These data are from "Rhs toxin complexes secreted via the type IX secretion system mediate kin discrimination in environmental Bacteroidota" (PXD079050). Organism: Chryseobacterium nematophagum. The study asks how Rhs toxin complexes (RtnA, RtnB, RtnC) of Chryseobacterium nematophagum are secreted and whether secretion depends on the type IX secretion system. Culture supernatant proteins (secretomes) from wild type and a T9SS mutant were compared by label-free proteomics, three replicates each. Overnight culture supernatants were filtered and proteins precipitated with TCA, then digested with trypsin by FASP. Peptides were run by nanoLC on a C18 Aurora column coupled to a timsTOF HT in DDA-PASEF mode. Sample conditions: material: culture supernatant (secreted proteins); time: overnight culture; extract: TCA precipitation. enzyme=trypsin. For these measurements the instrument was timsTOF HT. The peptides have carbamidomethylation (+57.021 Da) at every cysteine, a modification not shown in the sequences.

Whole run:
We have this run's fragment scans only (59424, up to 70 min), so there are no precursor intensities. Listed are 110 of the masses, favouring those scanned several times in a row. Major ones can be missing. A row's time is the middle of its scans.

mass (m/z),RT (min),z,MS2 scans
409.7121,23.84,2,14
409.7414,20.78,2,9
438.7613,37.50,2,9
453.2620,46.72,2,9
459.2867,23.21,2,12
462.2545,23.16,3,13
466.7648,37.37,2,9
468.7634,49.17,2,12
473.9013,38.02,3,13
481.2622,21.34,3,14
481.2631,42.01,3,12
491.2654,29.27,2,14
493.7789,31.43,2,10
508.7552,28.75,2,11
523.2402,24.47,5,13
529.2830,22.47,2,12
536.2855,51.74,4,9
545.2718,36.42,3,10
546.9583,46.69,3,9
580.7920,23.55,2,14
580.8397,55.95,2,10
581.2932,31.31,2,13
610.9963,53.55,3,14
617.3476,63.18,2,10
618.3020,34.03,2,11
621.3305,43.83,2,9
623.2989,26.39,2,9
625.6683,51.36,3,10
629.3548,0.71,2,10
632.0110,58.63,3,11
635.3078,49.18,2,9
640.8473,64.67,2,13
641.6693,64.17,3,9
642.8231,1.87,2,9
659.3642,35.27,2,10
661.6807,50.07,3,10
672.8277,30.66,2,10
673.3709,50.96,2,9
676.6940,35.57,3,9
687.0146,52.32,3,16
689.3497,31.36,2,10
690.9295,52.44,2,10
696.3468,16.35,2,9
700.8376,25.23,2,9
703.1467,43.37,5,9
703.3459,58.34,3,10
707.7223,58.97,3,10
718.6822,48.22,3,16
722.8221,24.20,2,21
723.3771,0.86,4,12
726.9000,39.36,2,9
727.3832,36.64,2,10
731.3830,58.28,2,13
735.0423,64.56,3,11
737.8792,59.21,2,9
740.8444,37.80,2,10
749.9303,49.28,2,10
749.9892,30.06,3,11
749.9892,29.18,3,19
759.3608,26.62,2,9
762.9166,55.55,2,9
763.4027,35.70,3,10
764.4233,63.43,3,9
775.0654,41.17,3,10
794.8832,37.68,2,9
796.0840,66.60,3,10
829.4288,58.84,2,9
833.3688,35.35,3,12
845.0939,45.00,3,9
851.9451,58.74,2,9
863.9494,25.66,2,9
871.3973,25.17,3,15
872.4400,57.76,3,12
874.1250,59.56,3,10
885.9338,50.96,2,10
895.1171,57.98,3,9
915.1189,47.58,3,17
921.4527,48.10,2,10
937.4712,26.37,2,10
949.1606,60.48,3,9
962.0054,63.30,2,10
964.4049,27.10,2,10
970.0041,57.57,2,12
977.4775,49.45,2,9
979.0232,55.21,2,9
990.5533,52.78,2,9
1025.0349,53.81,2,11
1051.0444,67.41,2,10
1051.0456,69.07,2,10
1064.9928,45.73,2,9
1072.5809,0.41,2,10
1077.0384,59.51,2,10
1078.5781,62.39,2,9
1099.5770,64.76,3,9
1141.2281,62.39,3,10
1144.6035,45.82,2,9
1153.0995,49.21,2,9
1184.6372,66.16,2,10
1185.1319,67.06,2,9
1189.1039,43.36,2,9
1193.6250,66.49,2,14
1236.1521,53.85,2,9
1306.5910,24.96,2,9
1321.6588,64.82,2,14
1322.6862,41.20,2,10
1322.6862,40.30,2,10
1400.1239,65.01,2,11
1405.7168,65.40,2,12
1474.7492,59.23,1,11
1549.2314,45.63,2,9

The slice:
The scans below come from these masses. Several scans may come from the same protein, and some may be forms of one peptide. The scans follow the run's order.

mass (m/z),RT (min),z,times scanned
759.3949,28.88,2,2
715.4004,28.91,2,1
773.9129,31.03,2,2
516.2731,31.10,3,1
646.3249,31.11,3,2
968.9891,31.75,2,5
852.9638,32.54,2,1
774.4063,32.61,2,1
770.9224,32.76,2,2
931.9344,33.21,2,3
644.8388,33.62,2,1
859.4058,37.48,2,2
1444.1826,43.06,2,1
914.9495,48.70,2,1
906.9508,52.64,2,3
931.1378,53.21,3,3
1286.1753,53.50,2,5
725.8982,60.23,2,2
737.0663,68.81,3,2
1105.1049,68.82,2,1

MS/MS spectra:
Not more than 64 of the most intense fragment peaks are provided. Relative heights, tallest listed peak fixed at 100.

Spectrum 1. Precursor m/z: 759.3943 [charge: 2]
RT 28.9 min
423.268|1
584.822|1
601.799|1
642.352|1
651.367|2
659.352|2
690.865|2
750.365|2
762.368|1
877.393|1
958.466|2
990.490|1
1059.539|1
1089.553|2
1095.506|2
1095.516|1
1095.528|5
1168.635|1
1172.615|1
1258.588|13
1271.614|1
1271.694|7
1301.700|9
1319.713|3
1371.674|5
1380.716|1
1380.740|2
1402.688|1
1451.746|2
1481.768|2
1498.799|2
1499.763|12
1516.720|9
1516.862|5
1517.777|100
Best candidate: HPDRPYTLDYIK
Probability: 0.90
From: Acetyl-coenzyme A carboxylase carboxyl transferase subunit alpha (accA, A0A3M7L618)
What each peak is: {"423.27": "y3", "584.82": "y9^2+", "651.37": "y5", "690.87": "y11^2+", "1095.52": "b9", "1168.64": "y9", "1258.59": "b10", "1371.67": "b11", "1380.72": "y11", "1517.78": "parent"}

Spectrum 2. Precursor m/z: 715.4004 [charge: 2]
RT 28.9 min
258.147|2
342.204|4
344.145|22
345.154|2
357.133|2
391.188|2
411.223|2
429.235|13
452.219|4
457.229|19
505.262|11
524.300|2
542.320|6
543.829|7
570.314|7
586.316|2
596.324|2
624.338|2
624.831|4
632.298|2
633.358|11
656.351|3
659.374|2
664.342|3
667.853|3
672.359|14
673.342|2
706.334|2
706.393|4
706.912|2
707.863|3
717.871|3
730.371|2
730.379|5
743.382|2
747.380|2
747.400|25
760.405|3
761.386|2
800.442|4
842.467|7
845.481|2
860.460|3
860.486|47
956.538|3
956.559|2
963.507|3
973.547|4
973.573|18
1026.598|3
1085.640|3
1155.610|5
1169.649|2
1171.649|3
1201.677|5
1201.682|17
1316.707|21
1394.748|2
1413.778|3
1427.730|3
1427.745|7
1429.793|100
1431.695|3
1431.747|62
Best candidate: IDDLIINKTEQK
Probability: 0.99
From: DNA-binding response regulator (D1632_17245, A0A3M7L7J1)
What each peak is: {"258.15": "y2-NH3", "342.20": "internal DLI", "344.15": "b3", "429.24": "a4", "457.23": "b4", "505.26": "y4", "542.32": "a5", "543.83": "y9^2+", "570.31": "b5", "633.36": "y5", "706.39": "parent-H2O^2+", "730.37": "y6-NH3", "747.40": "y6", "842.47": "y7-H2O", "860.49": "y7", "956.54": "y8-NH3", "973.57": "y8", "1201.68": "y10", "1316.71": "y11", "1429.79": "parent"}

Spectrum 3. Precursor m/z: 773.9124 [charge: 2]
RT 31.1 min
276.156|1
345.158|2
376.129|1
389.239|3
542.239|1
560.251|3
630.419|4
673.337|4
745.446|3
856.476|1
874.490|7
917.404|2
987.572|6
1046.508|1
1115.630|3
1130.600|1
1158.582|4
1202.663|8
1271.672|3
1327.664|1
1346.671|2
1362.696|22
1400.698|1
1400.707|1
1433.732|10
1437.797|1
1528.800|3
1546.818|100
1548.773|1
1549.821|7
Best candidate: LACSQIEDKIIEK
Probability: 0.99
From: Acetyl-coenzyme A carboxylase carboxyl transferase subunit alpha (accA, A0A3M7L618)
What each peak is: {"276.16": "y2", "345.16": "b3", "376.13": "internal CSQ", "389.24": "y3", "542.24": "b5-H2O", "560.25": "b5", "630.42": "y5", "673.34": "b6", "745.45": "y6", "856.48": "y7-H2O", "874.49": "y7", "917.40": "b8", "987.57": "y8", "1115.63": "y9", "1158.58": "b10", "1202.66": "y10", "1271.67": "b11", "1362.70": "y11", "1400.71": "b12", "1433.73": "y12", "1546.82": "parent"}

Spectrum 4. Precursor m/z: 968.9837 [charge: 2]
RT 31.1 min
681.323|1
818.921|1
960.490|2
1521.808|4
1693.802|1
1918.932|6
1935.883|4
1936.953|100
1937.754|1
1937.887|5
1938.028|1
Best candidate: NWDHKEDAANALNLTPK
Probability: 0.90
From: Acetyl-coenzyme A carboxylase carboxyl transferase subunit alpha (accA, A0A3M7L618)
What each peak is: {"681.32": "b5", "818.92": "y15^2+", "1521.81": "y14", "1693.80": "b15", "1936.95": "parent"}

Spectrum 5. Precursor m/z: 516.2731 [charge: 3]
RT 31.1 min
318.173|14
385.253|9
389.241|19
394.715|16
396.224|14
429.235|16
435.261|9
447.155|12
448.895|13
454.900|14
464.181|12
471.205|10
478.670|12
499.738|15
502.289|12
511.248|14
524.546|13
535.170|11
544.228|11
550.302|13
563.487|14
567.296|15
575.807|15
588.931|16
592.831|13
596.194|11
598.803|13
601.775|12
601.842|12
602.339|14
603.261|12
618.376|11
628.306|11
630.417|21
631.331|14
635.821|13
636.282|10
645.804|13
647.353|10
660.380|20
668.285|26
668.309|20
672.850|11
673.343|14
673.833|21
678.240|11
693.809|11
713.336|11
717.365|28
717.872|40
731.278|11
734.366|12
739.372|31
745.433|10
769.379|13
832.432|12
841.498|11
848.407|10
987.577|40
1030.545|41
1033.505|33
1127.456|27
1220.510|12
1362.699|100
Same neutral mass as scan 3, in a different charge state and at about the same time. The peaks in common include scan 3's b6, y3, y5, y6, y8 and y11.
Best candidate: LACSQIEDKIIEK
Probability: 0.90
From: Acetyl-coenzyme A carboxylase carboxyl transferase subunit alpha (accA, A0A3M7L618)
What each peak is: {"389.24": "y3", "429.24": "y7-NH3^2+", "592.83": "y10-H2O^2+", "601.84": "y10^2+", "602.34": "y10^2+ 13C", "630.42": "y5", "672.85": "y11-H2O^2+", "673.34": "b6", "717.37": "y12^2+", "717.87": "y12^2+ 13C", "745.43": "y6", "987.58": "y8", "1362.70": "y11"}

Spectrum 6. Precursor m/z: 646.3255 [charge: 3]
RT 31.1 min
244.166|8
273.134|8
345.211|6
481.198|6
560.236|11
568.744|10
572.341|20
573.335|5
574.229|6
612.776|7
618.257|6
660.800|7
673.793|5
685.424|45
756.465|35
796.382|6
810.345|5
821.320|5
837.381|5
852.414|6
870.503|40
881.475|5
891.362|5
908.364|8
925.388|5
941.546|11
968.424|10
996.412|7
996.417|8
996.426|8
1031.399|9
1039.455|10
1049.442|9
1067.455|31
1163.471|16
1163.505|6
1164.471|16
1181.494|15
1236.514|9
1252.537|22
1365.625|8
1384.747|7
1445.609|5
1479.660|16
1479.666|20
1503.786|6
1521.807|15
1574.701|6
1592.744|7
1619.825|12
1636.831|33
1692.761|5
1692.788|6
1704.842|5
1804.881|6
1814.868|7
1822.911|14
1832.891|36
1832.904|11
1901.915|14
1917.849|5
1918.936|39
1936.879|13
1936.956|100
Best candidate: NWDHKEDAANALNLTPK
Probability: 0.99
From: Acetyl-coenzyme A carboxylase carboxyl transferase subunit alpha (accA, A0A3M7L618)
What each peak is: {"244.17": "y2", "273.13": "a2", "345.21": "y3", "572.34": "y5", "618.26": "b11-NH3^2+", "685.42": "y6", "756.47": "y7", "810.35": "b6", "870.50": "y8", "908.36": "b7-NH3", "925.39": "b7", "941.55": "y9", "968.42": "a8", "996.42": "b8", "1039.46": "a9", "1049.44": "b9-H2O", "1067.46": "b9", "1164.47": "b10-NH3", "1181.49": "b10", "1252.54": "b11", "1365.63": "b12", "1384.75": "y13", "1479.66": "b13", "1503.79": "y14-H2O", "1521.81": "y14", "1592.74": "b14", "1619.83": "y15-NH3", "1636.83": "y15", "1804.88": "y16-H2O", "1822.91": "y16", "1936.96": "parent"}

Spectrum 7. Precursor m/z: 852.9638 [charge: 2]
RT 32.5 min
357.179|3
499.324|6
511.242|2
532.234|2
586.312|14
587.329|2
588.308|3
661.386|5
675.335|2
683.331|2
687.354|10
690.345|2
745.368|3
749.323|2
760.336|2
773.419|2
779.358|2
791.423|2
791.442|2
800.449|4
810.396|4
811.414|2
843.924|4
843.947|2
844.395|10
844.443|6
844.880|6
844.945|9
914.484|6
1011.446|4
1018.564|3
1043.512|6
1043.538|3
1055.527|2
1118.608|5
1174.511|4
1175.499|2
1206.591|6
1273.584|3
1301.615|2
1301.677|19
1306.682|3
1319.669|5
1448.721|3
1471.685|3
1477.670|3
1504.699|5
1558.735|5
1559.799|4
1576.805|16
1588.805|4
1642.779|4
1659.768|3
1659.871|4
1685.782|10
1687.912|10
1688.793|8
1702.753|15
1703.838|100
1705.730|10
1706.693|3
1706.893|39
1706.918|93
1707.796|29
Best candidate: KKEIYENLTPWQR
Probability: 0.99
From: Acetyl-coenzyme A carboxylase carboxyl transferase subunit alpha (accA, A0A3M7L618)
What each peak is: {"357.18": "internal ENL", "499.32": "b4", "586.31": "y4", "687.35": "y5", "773.42": "b6-H2O", "791.42": "b6", "800.45": "y6", "843.95": "parent-H2O^2+", "844.44": "parent-NH3^2+", "844.95": "parent-NH3^2+ 13C", "914.48": "y7", "1018.56": "b8", "1043.54": "y8", "1206.59": "y9", "1301.68": "y10-H2O", "1319.67": "y10", "1448.72": "y11", "1559.80": "y12-NH3", "1576.81": "y12"}

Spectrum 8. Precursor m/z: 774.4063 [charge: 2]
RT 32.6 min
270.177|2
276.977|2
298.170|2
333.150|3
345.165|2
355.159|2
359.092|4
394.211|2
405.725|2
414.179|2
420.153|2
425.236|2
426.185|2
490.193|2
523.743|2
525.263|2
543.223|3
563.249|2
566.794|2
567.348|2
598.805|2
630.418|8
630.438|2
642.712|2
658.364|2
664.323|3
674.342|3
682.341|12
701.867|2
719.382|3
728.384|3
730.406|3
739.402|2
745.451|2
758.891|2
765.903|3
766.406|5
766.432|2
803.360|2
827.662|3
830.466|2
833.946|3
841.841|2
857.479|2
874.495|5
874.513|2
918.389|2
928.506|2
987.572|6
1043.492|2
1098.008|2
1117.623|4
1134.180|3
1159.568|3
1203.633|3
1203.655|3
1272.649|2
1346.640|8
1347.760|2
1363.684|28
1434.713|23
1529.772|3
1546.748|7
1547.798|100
Compared with scan 3, the neutral mass is about 0.99 Da heavier. The peaks in common include that scan's b3, y5, y6, y7 and y8. Shifted by that mass: that scan's b8 to 918.39, b10 to 1159.57, b11 to 1272.65, y10 to 1203.66, y11 to 1363.68.
Best candidate: LACSQ(+0.98)IEDKIIEK
Probability: 0.99
From: Acetyl-coenzyme A carboxylase carboxyl transferase subunit alpha (accA, A0A3M7L618)
What each peak is: {"345.17": "b3", "414.18": "b4-H2O", "523.74": "b9^2+", "543.22": "b5-H2O", "630.42": "y5", "682.34": "y11^2+", "745.45": "y6", "803.36": "b7", "874.50": "y7", "918.39": "b8", "987.57": "y8", "1159.57": "b10", "1203.66": "y10", "1272.65": "b11", "1346.64": "y11-NH3", "1363.68": "y11", "1434.71": "y12", "1547.80": "parent"}

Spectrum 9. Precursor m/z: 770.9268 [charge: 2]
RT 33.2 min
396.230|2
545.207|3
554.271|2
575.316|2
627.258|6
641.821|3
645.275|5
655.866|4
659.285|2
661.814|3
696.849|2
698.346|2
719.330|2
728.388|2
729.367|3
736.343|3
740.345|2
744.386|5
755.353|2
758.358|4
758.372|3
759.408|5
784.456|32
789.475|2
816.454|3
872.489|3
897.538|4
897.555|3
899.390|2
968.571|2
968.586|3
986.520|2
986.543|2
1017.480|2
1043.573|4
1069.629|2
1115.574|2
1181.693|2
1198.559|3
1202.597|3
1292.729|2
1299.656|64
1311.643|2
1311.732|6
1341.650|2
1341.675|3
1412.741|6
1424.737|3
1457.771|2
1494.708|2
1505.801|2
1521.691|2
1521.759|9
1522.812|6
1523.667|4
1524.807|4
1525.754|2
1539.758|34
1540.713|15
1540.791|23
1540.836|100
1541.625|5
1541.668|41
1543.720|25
Best candidate: KIPSENIDQDIIR
Probability: 0.99
From: DNA-binding response regulator (D1632_17245, A0A3M7L7J1)
What each peak is: {"641.82": "y11-NH3^2+", "698.35": "y12-NH3^2+", "759.41": "y6", "872.49": "y7", "986.52": "y8", "1115.57": "y9", "1202.60": "y10", "1299.66": "y11", "1412.74": "y12", "1540.84": "parent"}

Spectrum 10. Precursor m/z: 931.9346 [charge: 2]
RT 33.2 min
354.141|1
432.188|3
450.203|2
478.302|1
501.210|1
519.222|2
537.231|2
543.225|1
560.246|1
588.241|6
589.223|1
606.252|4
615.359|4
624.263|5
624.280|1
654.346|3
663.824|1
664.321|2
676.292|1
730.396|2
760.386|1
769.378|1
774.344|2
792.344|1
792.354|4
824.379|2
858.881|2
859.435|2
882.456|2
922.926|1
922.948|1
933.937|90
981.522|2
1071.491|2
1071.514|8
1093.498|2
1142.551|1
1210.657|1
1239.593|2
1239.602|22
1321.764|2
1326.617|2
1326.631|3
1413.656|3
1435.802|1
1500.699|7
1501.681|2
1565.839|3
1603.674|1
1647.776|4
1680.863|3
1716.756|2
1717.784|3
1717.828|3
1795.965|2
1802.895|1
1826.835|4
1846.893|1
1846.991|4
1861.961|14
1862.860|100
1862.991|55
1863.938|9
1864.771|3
Best candidate: GSAFSSSPAPDEDHFAIK
Probability: 0.99
From: T9SS C-terminal target domain-containing protein (D1632_17435, A0A3M7L7U5)
What each peak is: {"432.19": "b5-H2O", "450.20": "b5", "478.30": "y4", "519.22": "b6-H2O", "537.23": "b6", "606.25": "b7-H2O", "615.36": "y5", "624.26": "b7", "663.82": "y12^2+", "664.32": "y12^2+ 13C", "730.40": "y6", "774.34": "b9-H2O", "792.35": "b9", "824.38": "y15^2+", "858.88": "b17^2+", "859.44": "y7", "922.93": "parent-H2O^2+", "1071.51": "y9", "1142.55": "y10", "1239.60": "y11", "1326.63": "y12", "1413.66": "y13", "1500.70": "y14", "1603.67": "b16", "1647.78": "y15", "1716.76": "b17", "1862.86": "parent"}

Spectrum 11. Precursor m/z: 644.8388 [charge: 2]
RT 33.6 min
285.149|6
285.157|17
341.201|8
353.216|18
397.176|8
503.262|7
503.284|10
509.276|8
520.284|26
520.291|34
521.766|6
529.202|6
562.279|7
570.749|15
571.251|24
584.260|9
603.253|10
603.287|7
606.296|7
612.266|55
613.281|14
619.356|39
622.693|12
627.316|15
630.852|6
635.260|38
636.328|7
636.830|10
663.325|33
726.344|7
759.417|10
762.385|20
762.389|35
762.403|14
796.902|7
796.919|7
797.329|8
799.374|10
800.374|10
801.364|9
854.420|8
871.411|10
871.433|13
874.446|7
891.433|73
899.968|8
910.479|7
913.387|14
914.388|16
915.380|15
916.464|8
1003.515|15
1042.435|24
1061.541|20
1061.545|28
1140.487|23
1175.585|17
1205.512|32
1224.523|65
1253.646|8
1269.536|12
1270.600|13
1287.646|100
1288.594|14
Best candidate: INGLEVCNTIR
Probability: 0.99
From: DNA-binding response regulator (D1632_17245, A0A3M7L7J1)
What each peak is: {"285.16": "b3", "509.28": "b5-H2O", "636.33": "parent-NH3^2+", "636.83": "parent-NH3^2+ 13C", "663.33": "y5", "762.39": "y6", "891.43": "y7", "1061.54": "y9", "1175.59": "y10"}

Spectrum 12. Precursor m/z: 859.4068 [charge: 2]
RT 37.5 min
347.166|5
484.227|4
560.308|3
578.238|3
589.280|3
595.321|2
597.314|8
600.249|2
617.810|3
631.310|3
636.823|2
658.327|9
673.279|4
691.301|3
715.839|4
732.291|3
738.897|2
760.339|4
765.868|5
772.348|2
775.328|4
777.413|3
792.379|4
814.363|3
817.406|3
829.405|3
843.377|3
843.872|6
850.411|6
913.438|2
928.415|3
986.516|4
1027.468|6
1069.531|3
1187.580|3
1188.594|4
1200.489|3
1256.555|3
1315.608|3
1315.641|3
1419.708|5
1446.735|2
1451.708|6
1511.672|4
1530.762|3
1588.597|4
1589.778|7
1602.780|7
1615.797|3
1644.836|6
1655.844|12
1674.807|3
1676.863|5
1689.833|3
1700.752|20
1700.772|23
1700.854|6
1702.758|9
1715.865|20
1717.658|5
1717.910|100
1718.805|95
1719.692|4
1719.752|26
Best candidate: GMVDQNSFLELHGDR
Probability: 0.90
From: Acetyl-coenzyme A carboxylase carboxyl transferase subunit alpha (accA, A0A3M7L618)
What each peak is: {"347.17": "y3", "484.23": "y4", "597.31": "y5", "658.33": "y11^2+", "715.84": "y12^2+", "732.29": "b7", "772.35": "b14^2+", "850.41": "parent-H2O^2+", "986.52": "y8", "1187.58": "y10", "1315.64": "y11"}

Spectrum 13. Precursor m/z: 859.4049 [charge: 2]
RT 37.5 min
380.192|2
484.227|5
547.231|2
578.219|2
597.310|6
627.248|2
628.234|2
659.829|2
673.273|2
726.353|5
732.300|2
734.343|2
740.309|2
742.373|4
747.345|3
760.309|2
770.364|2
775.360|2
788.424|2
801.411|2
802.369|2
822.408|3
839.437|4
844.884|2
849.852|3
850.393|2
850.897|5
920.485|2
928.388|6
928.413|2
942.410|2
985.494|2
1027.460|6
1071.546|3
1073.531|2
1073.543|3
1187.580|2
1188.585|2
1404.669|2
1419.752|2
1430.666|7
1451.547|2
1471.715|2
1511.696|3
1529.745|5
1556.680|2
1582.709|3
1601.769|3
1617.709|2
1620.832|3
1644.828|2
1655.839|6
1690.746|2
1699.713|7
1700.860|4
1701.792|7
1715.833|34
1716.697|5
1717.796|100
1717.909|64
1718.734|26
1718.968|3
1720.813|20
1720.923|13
The same precursor as scan 12 and at about the same time. The peaks in common include scan 12's b7, y4, y5 and y10.
Best candidate: GMVDQNSFLELHGDR
Probability: 0.90
From: Acetyl-coenzyme A carboxylase carboxyl transferase subunit alpha (accA, A0A3M7L618)
What each peak is: {"484.23": "y4", "597.31": "y5", "628.23": "b6-NH3", "726.35": "y6", "732.30": "b7", "822.41": "y7-NH3", "839.44": "y7", "850.39": "parent-H2O^2+", "850.90": "parent-NH3^2+", "1073.54": "y9", "1187.58": "y10", "1188.59": "y10 13C", "1430.67": "y12", "1529.75": "y13", "1717.80": "parent"}

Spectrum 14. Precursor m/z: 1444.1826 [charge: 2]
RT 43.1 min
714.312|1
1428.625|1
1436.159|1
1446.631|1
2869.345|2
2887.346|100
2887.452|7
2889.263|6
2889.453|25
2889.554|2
Best candidate: ATHCMIMLNEENPENIYLETHISK
Probability: 0.60
Could also be: anything else, 0.40
From: FMN-binding negative transcriptional regulator (D1632_17410, A0A3M7L798), if the peptide is right
What each peak is: {"714.31": "b6", "2887.35": "parent"}

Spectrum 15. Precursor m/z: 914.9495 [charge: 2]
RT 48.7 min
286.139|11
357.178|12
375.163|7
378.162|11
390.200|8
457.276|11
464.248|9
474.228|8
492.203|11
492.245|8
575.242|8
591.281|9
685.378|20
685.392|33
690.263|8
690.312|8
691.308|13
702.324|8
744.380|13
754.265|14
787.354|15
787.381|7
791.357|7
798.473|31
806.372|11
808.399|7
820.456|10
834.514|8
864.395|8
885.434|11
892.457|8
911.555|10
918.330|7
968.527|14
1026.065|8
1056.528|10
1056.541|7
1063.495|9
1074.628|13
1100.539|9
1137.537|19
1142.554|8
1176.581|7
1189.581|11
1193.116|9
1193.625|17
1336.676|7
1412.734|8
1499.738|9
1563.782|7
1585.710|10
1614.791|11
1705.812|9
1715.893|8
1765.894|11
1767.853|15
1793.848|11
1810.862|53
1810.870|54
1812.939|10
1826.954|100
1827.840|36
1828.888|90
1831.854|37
Best candidate: NTNYDM(+15.99)YLLDINVPK
Probability: 0.90
From: DNA-binding response regulator (D1632_17245, A0A3M7L7J1)
What each peak is: {"457.28": "y4", "685.39": "y6", "798.47": "y7", "911.56": "y8", "918.33": "b7", "1074.63": "y9", "1336.68": "y11", "1499.74": "y12", "1585.71": "b13", "1828.89": "parent"}
Another precursor seems to contribute: VDAAYATNPNYITSDVIIIDKYPGK, charge 3, m/z 914.47; its peaks: b3 286.14, b4 357.18, y4 464.25, b6 591.28, b8 806.37, y7 820.46

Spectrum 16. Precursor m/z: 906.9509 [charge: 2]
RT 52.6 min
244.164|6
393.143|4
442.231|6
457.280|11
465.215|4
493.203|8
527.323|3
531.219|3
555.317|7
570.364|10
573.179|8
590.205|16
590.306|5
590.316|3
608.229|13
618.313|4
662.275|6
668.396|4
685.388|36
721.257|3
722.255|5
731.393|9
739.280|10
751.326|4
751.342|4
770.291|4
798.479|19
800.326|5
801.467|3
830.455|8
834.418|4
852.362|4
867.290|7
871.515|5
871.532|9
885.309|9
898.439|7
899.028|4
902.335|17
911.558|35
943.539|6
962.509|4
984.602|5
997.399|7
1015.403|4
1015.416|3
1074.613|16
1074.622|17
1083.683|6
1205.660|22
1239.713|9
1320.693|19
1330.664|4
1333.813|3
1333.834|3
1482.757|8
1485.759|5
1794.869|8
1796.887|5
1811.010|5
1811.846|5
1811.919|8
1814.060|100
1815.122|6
Compared with scan 15, the neutral mass is about 16.00 Da lighter. Shared peaks include that scan's y4, y6, y7, y8 and y9. Shifted by that mass: that scan's b7 to 902.34, y11 to 1320.69.
Best candidate: NTNYDMYLLDINVPK
Probability: 0.99
From: DNA-binding response regulator (D1632_17245, A0A3M7L7J1)
What each peak is: {"244.16": "y2", "393.14": "internal NYD", "442.23": "internal DINV", "457.28": "y4", "493.20": "b4", "570.36": "y5", "608.23": "b5", "685.39": "y6", "721.26": "b6-H2O", "722.26": "b6-NH3", "739.28": "b6", "798.48": "y7", "885.31": "b7-NH3", "898.44": "parent-NH3^2+", "902.34": "b7", "911.56": "y8", "997.40": "b8-H2O", "1015.42": "b8", "1074.62": "y9", "1205.66": "y10", "1320.69": "y11"}

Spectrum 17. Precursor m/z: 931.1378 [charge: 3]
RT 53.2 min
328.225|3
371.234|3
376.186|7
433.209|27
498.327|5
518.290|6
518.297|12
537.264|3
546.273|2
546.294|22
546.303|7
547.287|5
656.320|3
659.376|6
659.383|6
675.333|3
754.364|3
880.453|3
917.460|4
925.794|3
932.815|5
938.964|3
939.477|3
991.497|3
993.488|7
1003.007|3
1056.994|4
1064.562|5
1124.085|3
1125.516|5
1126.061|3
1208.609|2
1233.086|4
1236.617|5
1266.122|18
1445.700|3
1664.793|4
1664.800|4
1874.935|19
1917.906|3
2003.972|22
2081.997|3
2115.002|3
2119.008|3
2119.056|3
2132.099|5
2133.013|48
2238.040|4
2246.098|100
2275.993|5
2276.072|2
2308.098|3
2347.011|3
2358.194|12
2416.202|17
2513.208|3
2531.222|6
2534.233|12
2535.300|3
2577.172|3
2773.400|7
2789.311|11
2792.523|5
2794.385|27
Best candidate: FIDGIIEEPLGGAHYDPDTTYLNLK
Probability: 0.90
From: Acetyl-coenzyme A carboxylase carboxyl transferase subunit alpha (accA, A0A3M7L618)
What each peak is: {"376.19": "b3", "433.21": "b4", "518.30": "a5", "546.29": "b5", "659.38": "b6", "917.46": "b8", "993.49": "y18-H2O^2+", "1064.56": "y9", "1208.61": "y22^2+", "1266.12": "y23^2+", "1664.79": "y15", "1874.94": "y17", "2003.97": "y18", "2115.00": "y19-H2O", "2133.01": "y19", "2246.10": "y20", "2416.20": "y22", "2513.21": "y23-H2O", "2531.22": "y23"}

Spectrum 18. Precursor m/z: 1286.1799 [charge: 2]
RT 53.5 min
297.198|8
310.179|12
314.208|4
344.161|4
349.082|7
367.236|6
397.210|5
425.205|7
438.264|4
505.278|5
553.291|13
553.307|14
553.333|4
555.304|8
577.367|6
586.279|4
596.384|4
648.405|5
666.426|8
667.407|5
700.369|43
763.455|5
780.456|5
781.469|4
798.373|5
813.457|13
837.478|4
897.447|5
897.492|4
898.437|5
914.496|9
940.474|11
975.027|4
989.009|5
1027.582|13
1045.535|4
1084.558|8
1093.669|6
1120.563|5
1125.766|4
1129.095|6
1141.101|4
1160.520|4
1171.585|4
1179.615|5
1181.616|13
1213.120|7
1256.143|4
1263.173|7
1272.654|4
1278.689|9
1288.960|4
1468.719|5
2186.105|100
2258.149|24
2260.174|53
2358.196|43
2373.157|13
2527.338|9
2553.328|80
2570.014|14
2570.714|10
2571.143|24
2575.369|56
Best candidate: none found
Seems to contain ions of: LVTAPLANGTFNTQDLTLFKDYK, charge 2, m/z 1285.68; its peaks: y2 310.18, b3 314.21, y3 425.21, y5 700.37, b8 780.46, b9 837.48, y7 914.50, y8 1027.58, y19 2186.11, y21 2358.20

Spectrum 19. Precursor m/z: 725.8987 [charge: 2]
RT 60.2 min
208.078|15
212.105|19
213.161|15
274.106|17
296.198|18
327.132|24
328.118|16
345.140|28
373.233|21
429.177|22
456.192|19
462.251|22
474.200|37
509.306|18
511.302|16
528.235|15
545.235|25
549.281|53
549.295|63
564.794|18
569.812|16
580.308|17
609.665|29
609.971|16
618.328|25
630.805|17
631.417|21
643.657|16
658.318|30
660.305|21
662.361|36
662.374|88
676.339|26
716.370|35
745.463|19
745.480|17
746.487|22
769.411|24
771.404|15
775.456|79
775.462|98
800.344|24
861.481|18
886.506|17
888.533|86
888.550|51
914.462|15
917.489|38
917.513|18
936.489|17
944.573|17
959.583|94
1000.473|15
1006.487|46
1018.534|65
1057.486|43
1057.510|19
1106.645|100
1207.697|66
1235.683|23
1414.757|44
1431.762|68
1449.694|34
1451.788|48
Best candidate: ENTFALLISSIDK
Probability: 0.99
From: FMN-binding negative transcriptional regulator (D1632_17410, A0A3M7L798)
What each peak is: {"327.13": "b3-H2O", "328.12": "b3-NH3", "345.14": "b3", "462.25": "y4", "474.20": "b4-H2O", "545.24": "b5-H2O", "549.30": "y5", "658.32": "b6-H2O", "662.37": "y6", "676.34": "b6", "771.40": "b7-H2O", "775.46": "y7", "888.53": "y8", "959.58": "y9", "1106.65": "y10", "1207.70": "y11"}

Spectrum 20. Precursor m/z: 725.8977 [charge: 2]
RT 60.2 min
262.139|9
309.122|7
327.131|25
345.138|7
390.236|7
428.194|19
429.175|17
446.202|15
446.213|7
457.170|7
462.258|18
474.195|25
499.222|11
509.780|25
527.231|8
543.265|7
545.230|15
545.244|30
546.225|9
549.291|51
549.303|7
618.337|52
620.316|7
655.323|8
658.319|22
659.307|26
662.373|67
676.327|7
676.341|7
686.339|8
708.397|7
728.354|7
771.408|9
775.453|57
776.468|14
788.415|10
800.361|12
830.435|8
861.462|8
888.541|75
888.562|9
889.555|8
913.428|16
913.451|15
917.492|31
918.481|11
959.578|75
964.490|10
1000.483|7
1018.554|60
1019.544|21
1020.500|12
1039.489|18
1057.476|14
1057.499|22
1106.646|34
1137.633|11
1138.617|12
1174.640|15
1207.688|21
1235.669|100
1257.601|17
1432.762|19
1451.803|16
Same precursor as scan 19 and at about the same time. Recurring here: scan 19's y4, y5, y6, y7, y8, y9, y10 and y11.
Best candidate: ENTFALLISSIDK
Probability: 0.99
From: FMN-binding negative transcriptional regulator (D1632_17410, A0A3M7L798)
What each peak is: {"262.14": "y2", "327.13": "b3-H2O", "345.14": "b3", "462.26": "y4", "474.20": "b4-H2O", "545.23": "b5-H2O", "546.23": "b5-NH3", "549.29": "y5", "658.32": "b6-H2O", "659.31": "b6-NH3", "662.37": "y6", "676.33": "b6", "771.41": "b7-H2O", "775.45": "y7", "888.54": "y8", "959.58": "y9", "1106.65": "y10", "1207.69": "y11"}

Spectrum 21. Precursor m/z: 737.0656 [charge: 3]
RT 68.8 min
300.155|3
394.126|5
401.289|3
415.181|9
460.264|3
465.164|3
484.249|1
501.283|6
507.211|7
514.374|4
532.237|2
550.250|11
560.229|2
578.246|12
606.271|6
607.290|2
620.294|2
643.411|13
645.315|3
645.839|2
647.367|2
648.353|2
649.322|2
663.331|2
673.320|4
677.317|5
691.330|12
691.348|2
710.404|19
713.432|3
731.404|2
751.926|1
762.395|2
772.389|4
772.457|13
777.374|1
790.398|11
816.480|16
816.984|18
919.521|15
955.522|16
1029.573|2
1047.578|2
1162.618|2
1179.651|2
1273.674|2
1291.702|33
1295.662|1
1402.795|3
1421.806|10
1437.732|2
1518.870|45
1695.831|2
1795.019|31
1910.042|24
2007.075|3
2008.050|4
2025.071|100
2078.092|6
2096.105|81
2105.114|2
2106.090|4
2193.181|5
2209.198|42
Best candidate: LADDYLVKPFQFEELLLR
Probability: 0.99
From: DNA-binding response regulator (D1632_17245, A0A3M7L7J1)
What each peak is: {"300.16": "b3", "394.13": "internal DDY", "401.29": "y3", "415.18": "b4", "460.26": "y7^2+", "465.16": "internal ADDY", "501.28": "internal KPFQ", "507.21": "internal DDYL", "514.37": "y4", "550.25": "a5", "560.23": "b5-H2O", "578.25": "b5", "643.41": "y5", "645.84": "b11^2+", "663.33": "a6", "673.32": "b6-H2O", "691.33": "b6", "710.40": "y11^2+", "772.39": "b7-H2O", "772.46": "y6", "790.40": "b7", "816.48": "y13^2+", "816.98": "y13^2+ 13C", "919.52": "y7", "955.52": "y15^2+", "1029.57": "y8-H2O", "1047.58": "y8", "1162.62": "b10", "1291.70": "y10", "1437.73": "b12", "1518.87": "y12", "1695.83": "b14", "1795.02": "y14", "1910.04": "y15", "2007.08": "y16-H2O", "2008.05": "y16-NH3", "2025.07": "y16", "2078.09": "y17-H2O", "2096.11": "y17", "2209.20": "parent"}

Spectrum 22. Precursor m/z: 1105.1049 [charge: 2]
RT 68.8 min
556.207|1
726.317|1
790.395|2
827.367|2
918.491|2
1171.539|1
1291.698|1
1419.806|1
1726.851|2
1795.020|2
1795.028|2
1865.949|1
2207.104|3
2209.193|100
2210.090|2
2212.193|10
Same neutral mass as scan 21, at another charge and at about the same time. Shared peaks include scan 21's b7, y10 and y14.
Best candidate: LADDYLVKPFQFEELLLR
Probability: 0.60
Could also be: anything else, 0.40
From: DNA-binding response regulator (D1632_17245, A0A3M7L7J1), if the peptide is right
What each peak is: {"790.40": "b7", "918.49": "b8", "1291.70": "y10", "1419.81": "y11", "1795.02": "y14", "2209.19": "parent"}

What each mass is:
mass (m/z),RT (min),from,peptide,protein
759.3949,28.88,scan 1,HPDRPYTLDYIK,accA
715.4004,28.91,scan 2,IDDLIINKTEQK,DNA-binding response regulator (A0A3M7L7J1)
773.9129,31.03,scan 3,LACSQIEDKIIEK,accA
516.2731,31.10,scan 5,LACSQIEDKIIEK,accA
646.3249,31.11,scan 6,NWDHKEDAANALNLTPK,accA
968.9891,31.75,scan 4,NWDHKEDAANALNLTPK,accA
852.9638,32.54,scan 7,KKEIYENLTPWQR,accA
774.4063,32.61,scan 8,LACSQ(+0.98)IEDKIIEK,accA
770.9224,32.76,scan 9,KIPSENIDQDIIR,DNA-binding response regulator (A0A3M7L7J1)
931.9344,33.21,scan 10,GSAFSSSPAPDEDHFAIK,T9SS C-terminal target domain-containing protein (A0A3M7L7U5)
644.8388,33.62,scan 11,INGLEVCNTIR,DNA-binding response regulator (A0A3M7L7J1)
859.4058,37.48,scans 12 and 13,GMVDQNSFLELHGDR,accA
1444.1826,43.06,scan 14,ATHCMIMLNEENPENIYLETHISK (uncertain),"FMN-binding negative transcriptional regulator (A0A3M7L798), if the peptide is right"
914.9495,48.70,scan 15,NTNYDM(+15.99)YLLDINVPK,DNA-binding response regulator (A0A3M7L7J1)
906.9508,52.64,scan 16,NTNYDMYLLDINVPK,DNA-binding response regulator (A0A3M7L7J1)
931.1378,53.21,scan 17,FIDGIIEEPLGGAHYDPDTTYLNLK,accA
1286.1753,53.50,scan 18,unassigned,-
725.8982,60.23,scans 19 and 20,ENTFALLISSIDK,FMN-binding negative transcriptional regulator (A0A3M7L798)
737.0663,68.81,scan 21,LADDYLVKPFQFEELLLR,DNA-binding response regulator (A0A3M7L7J1)
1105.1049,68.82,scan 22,LADDYLVKPFQFEELLLR (uncertain),"DNA-binding response regulator (A0A3M7L7J1), if the peptide is right"

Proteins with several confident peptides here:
- Scans 1, 3, 4, 5, 6, 7, 8, 12, 13 and 17: 6 peptides of Acetyl-coenzyme A carboxylase carboxyl transferase subunit alpha (accA, A0A3M7L618). These scans cover residues 33-58, 64-90, 237-253 and 260-284 of its 318 residues.
- Scans 2, 9, 11, 15, 16 and 21: 5 peptides of DNA-binding response regulator (D1632_17245, A0A3M7L7J1). These scans cover residues 42-67, 94-111 and 119-143 of its 227 residues. Scan 22 may belong here too.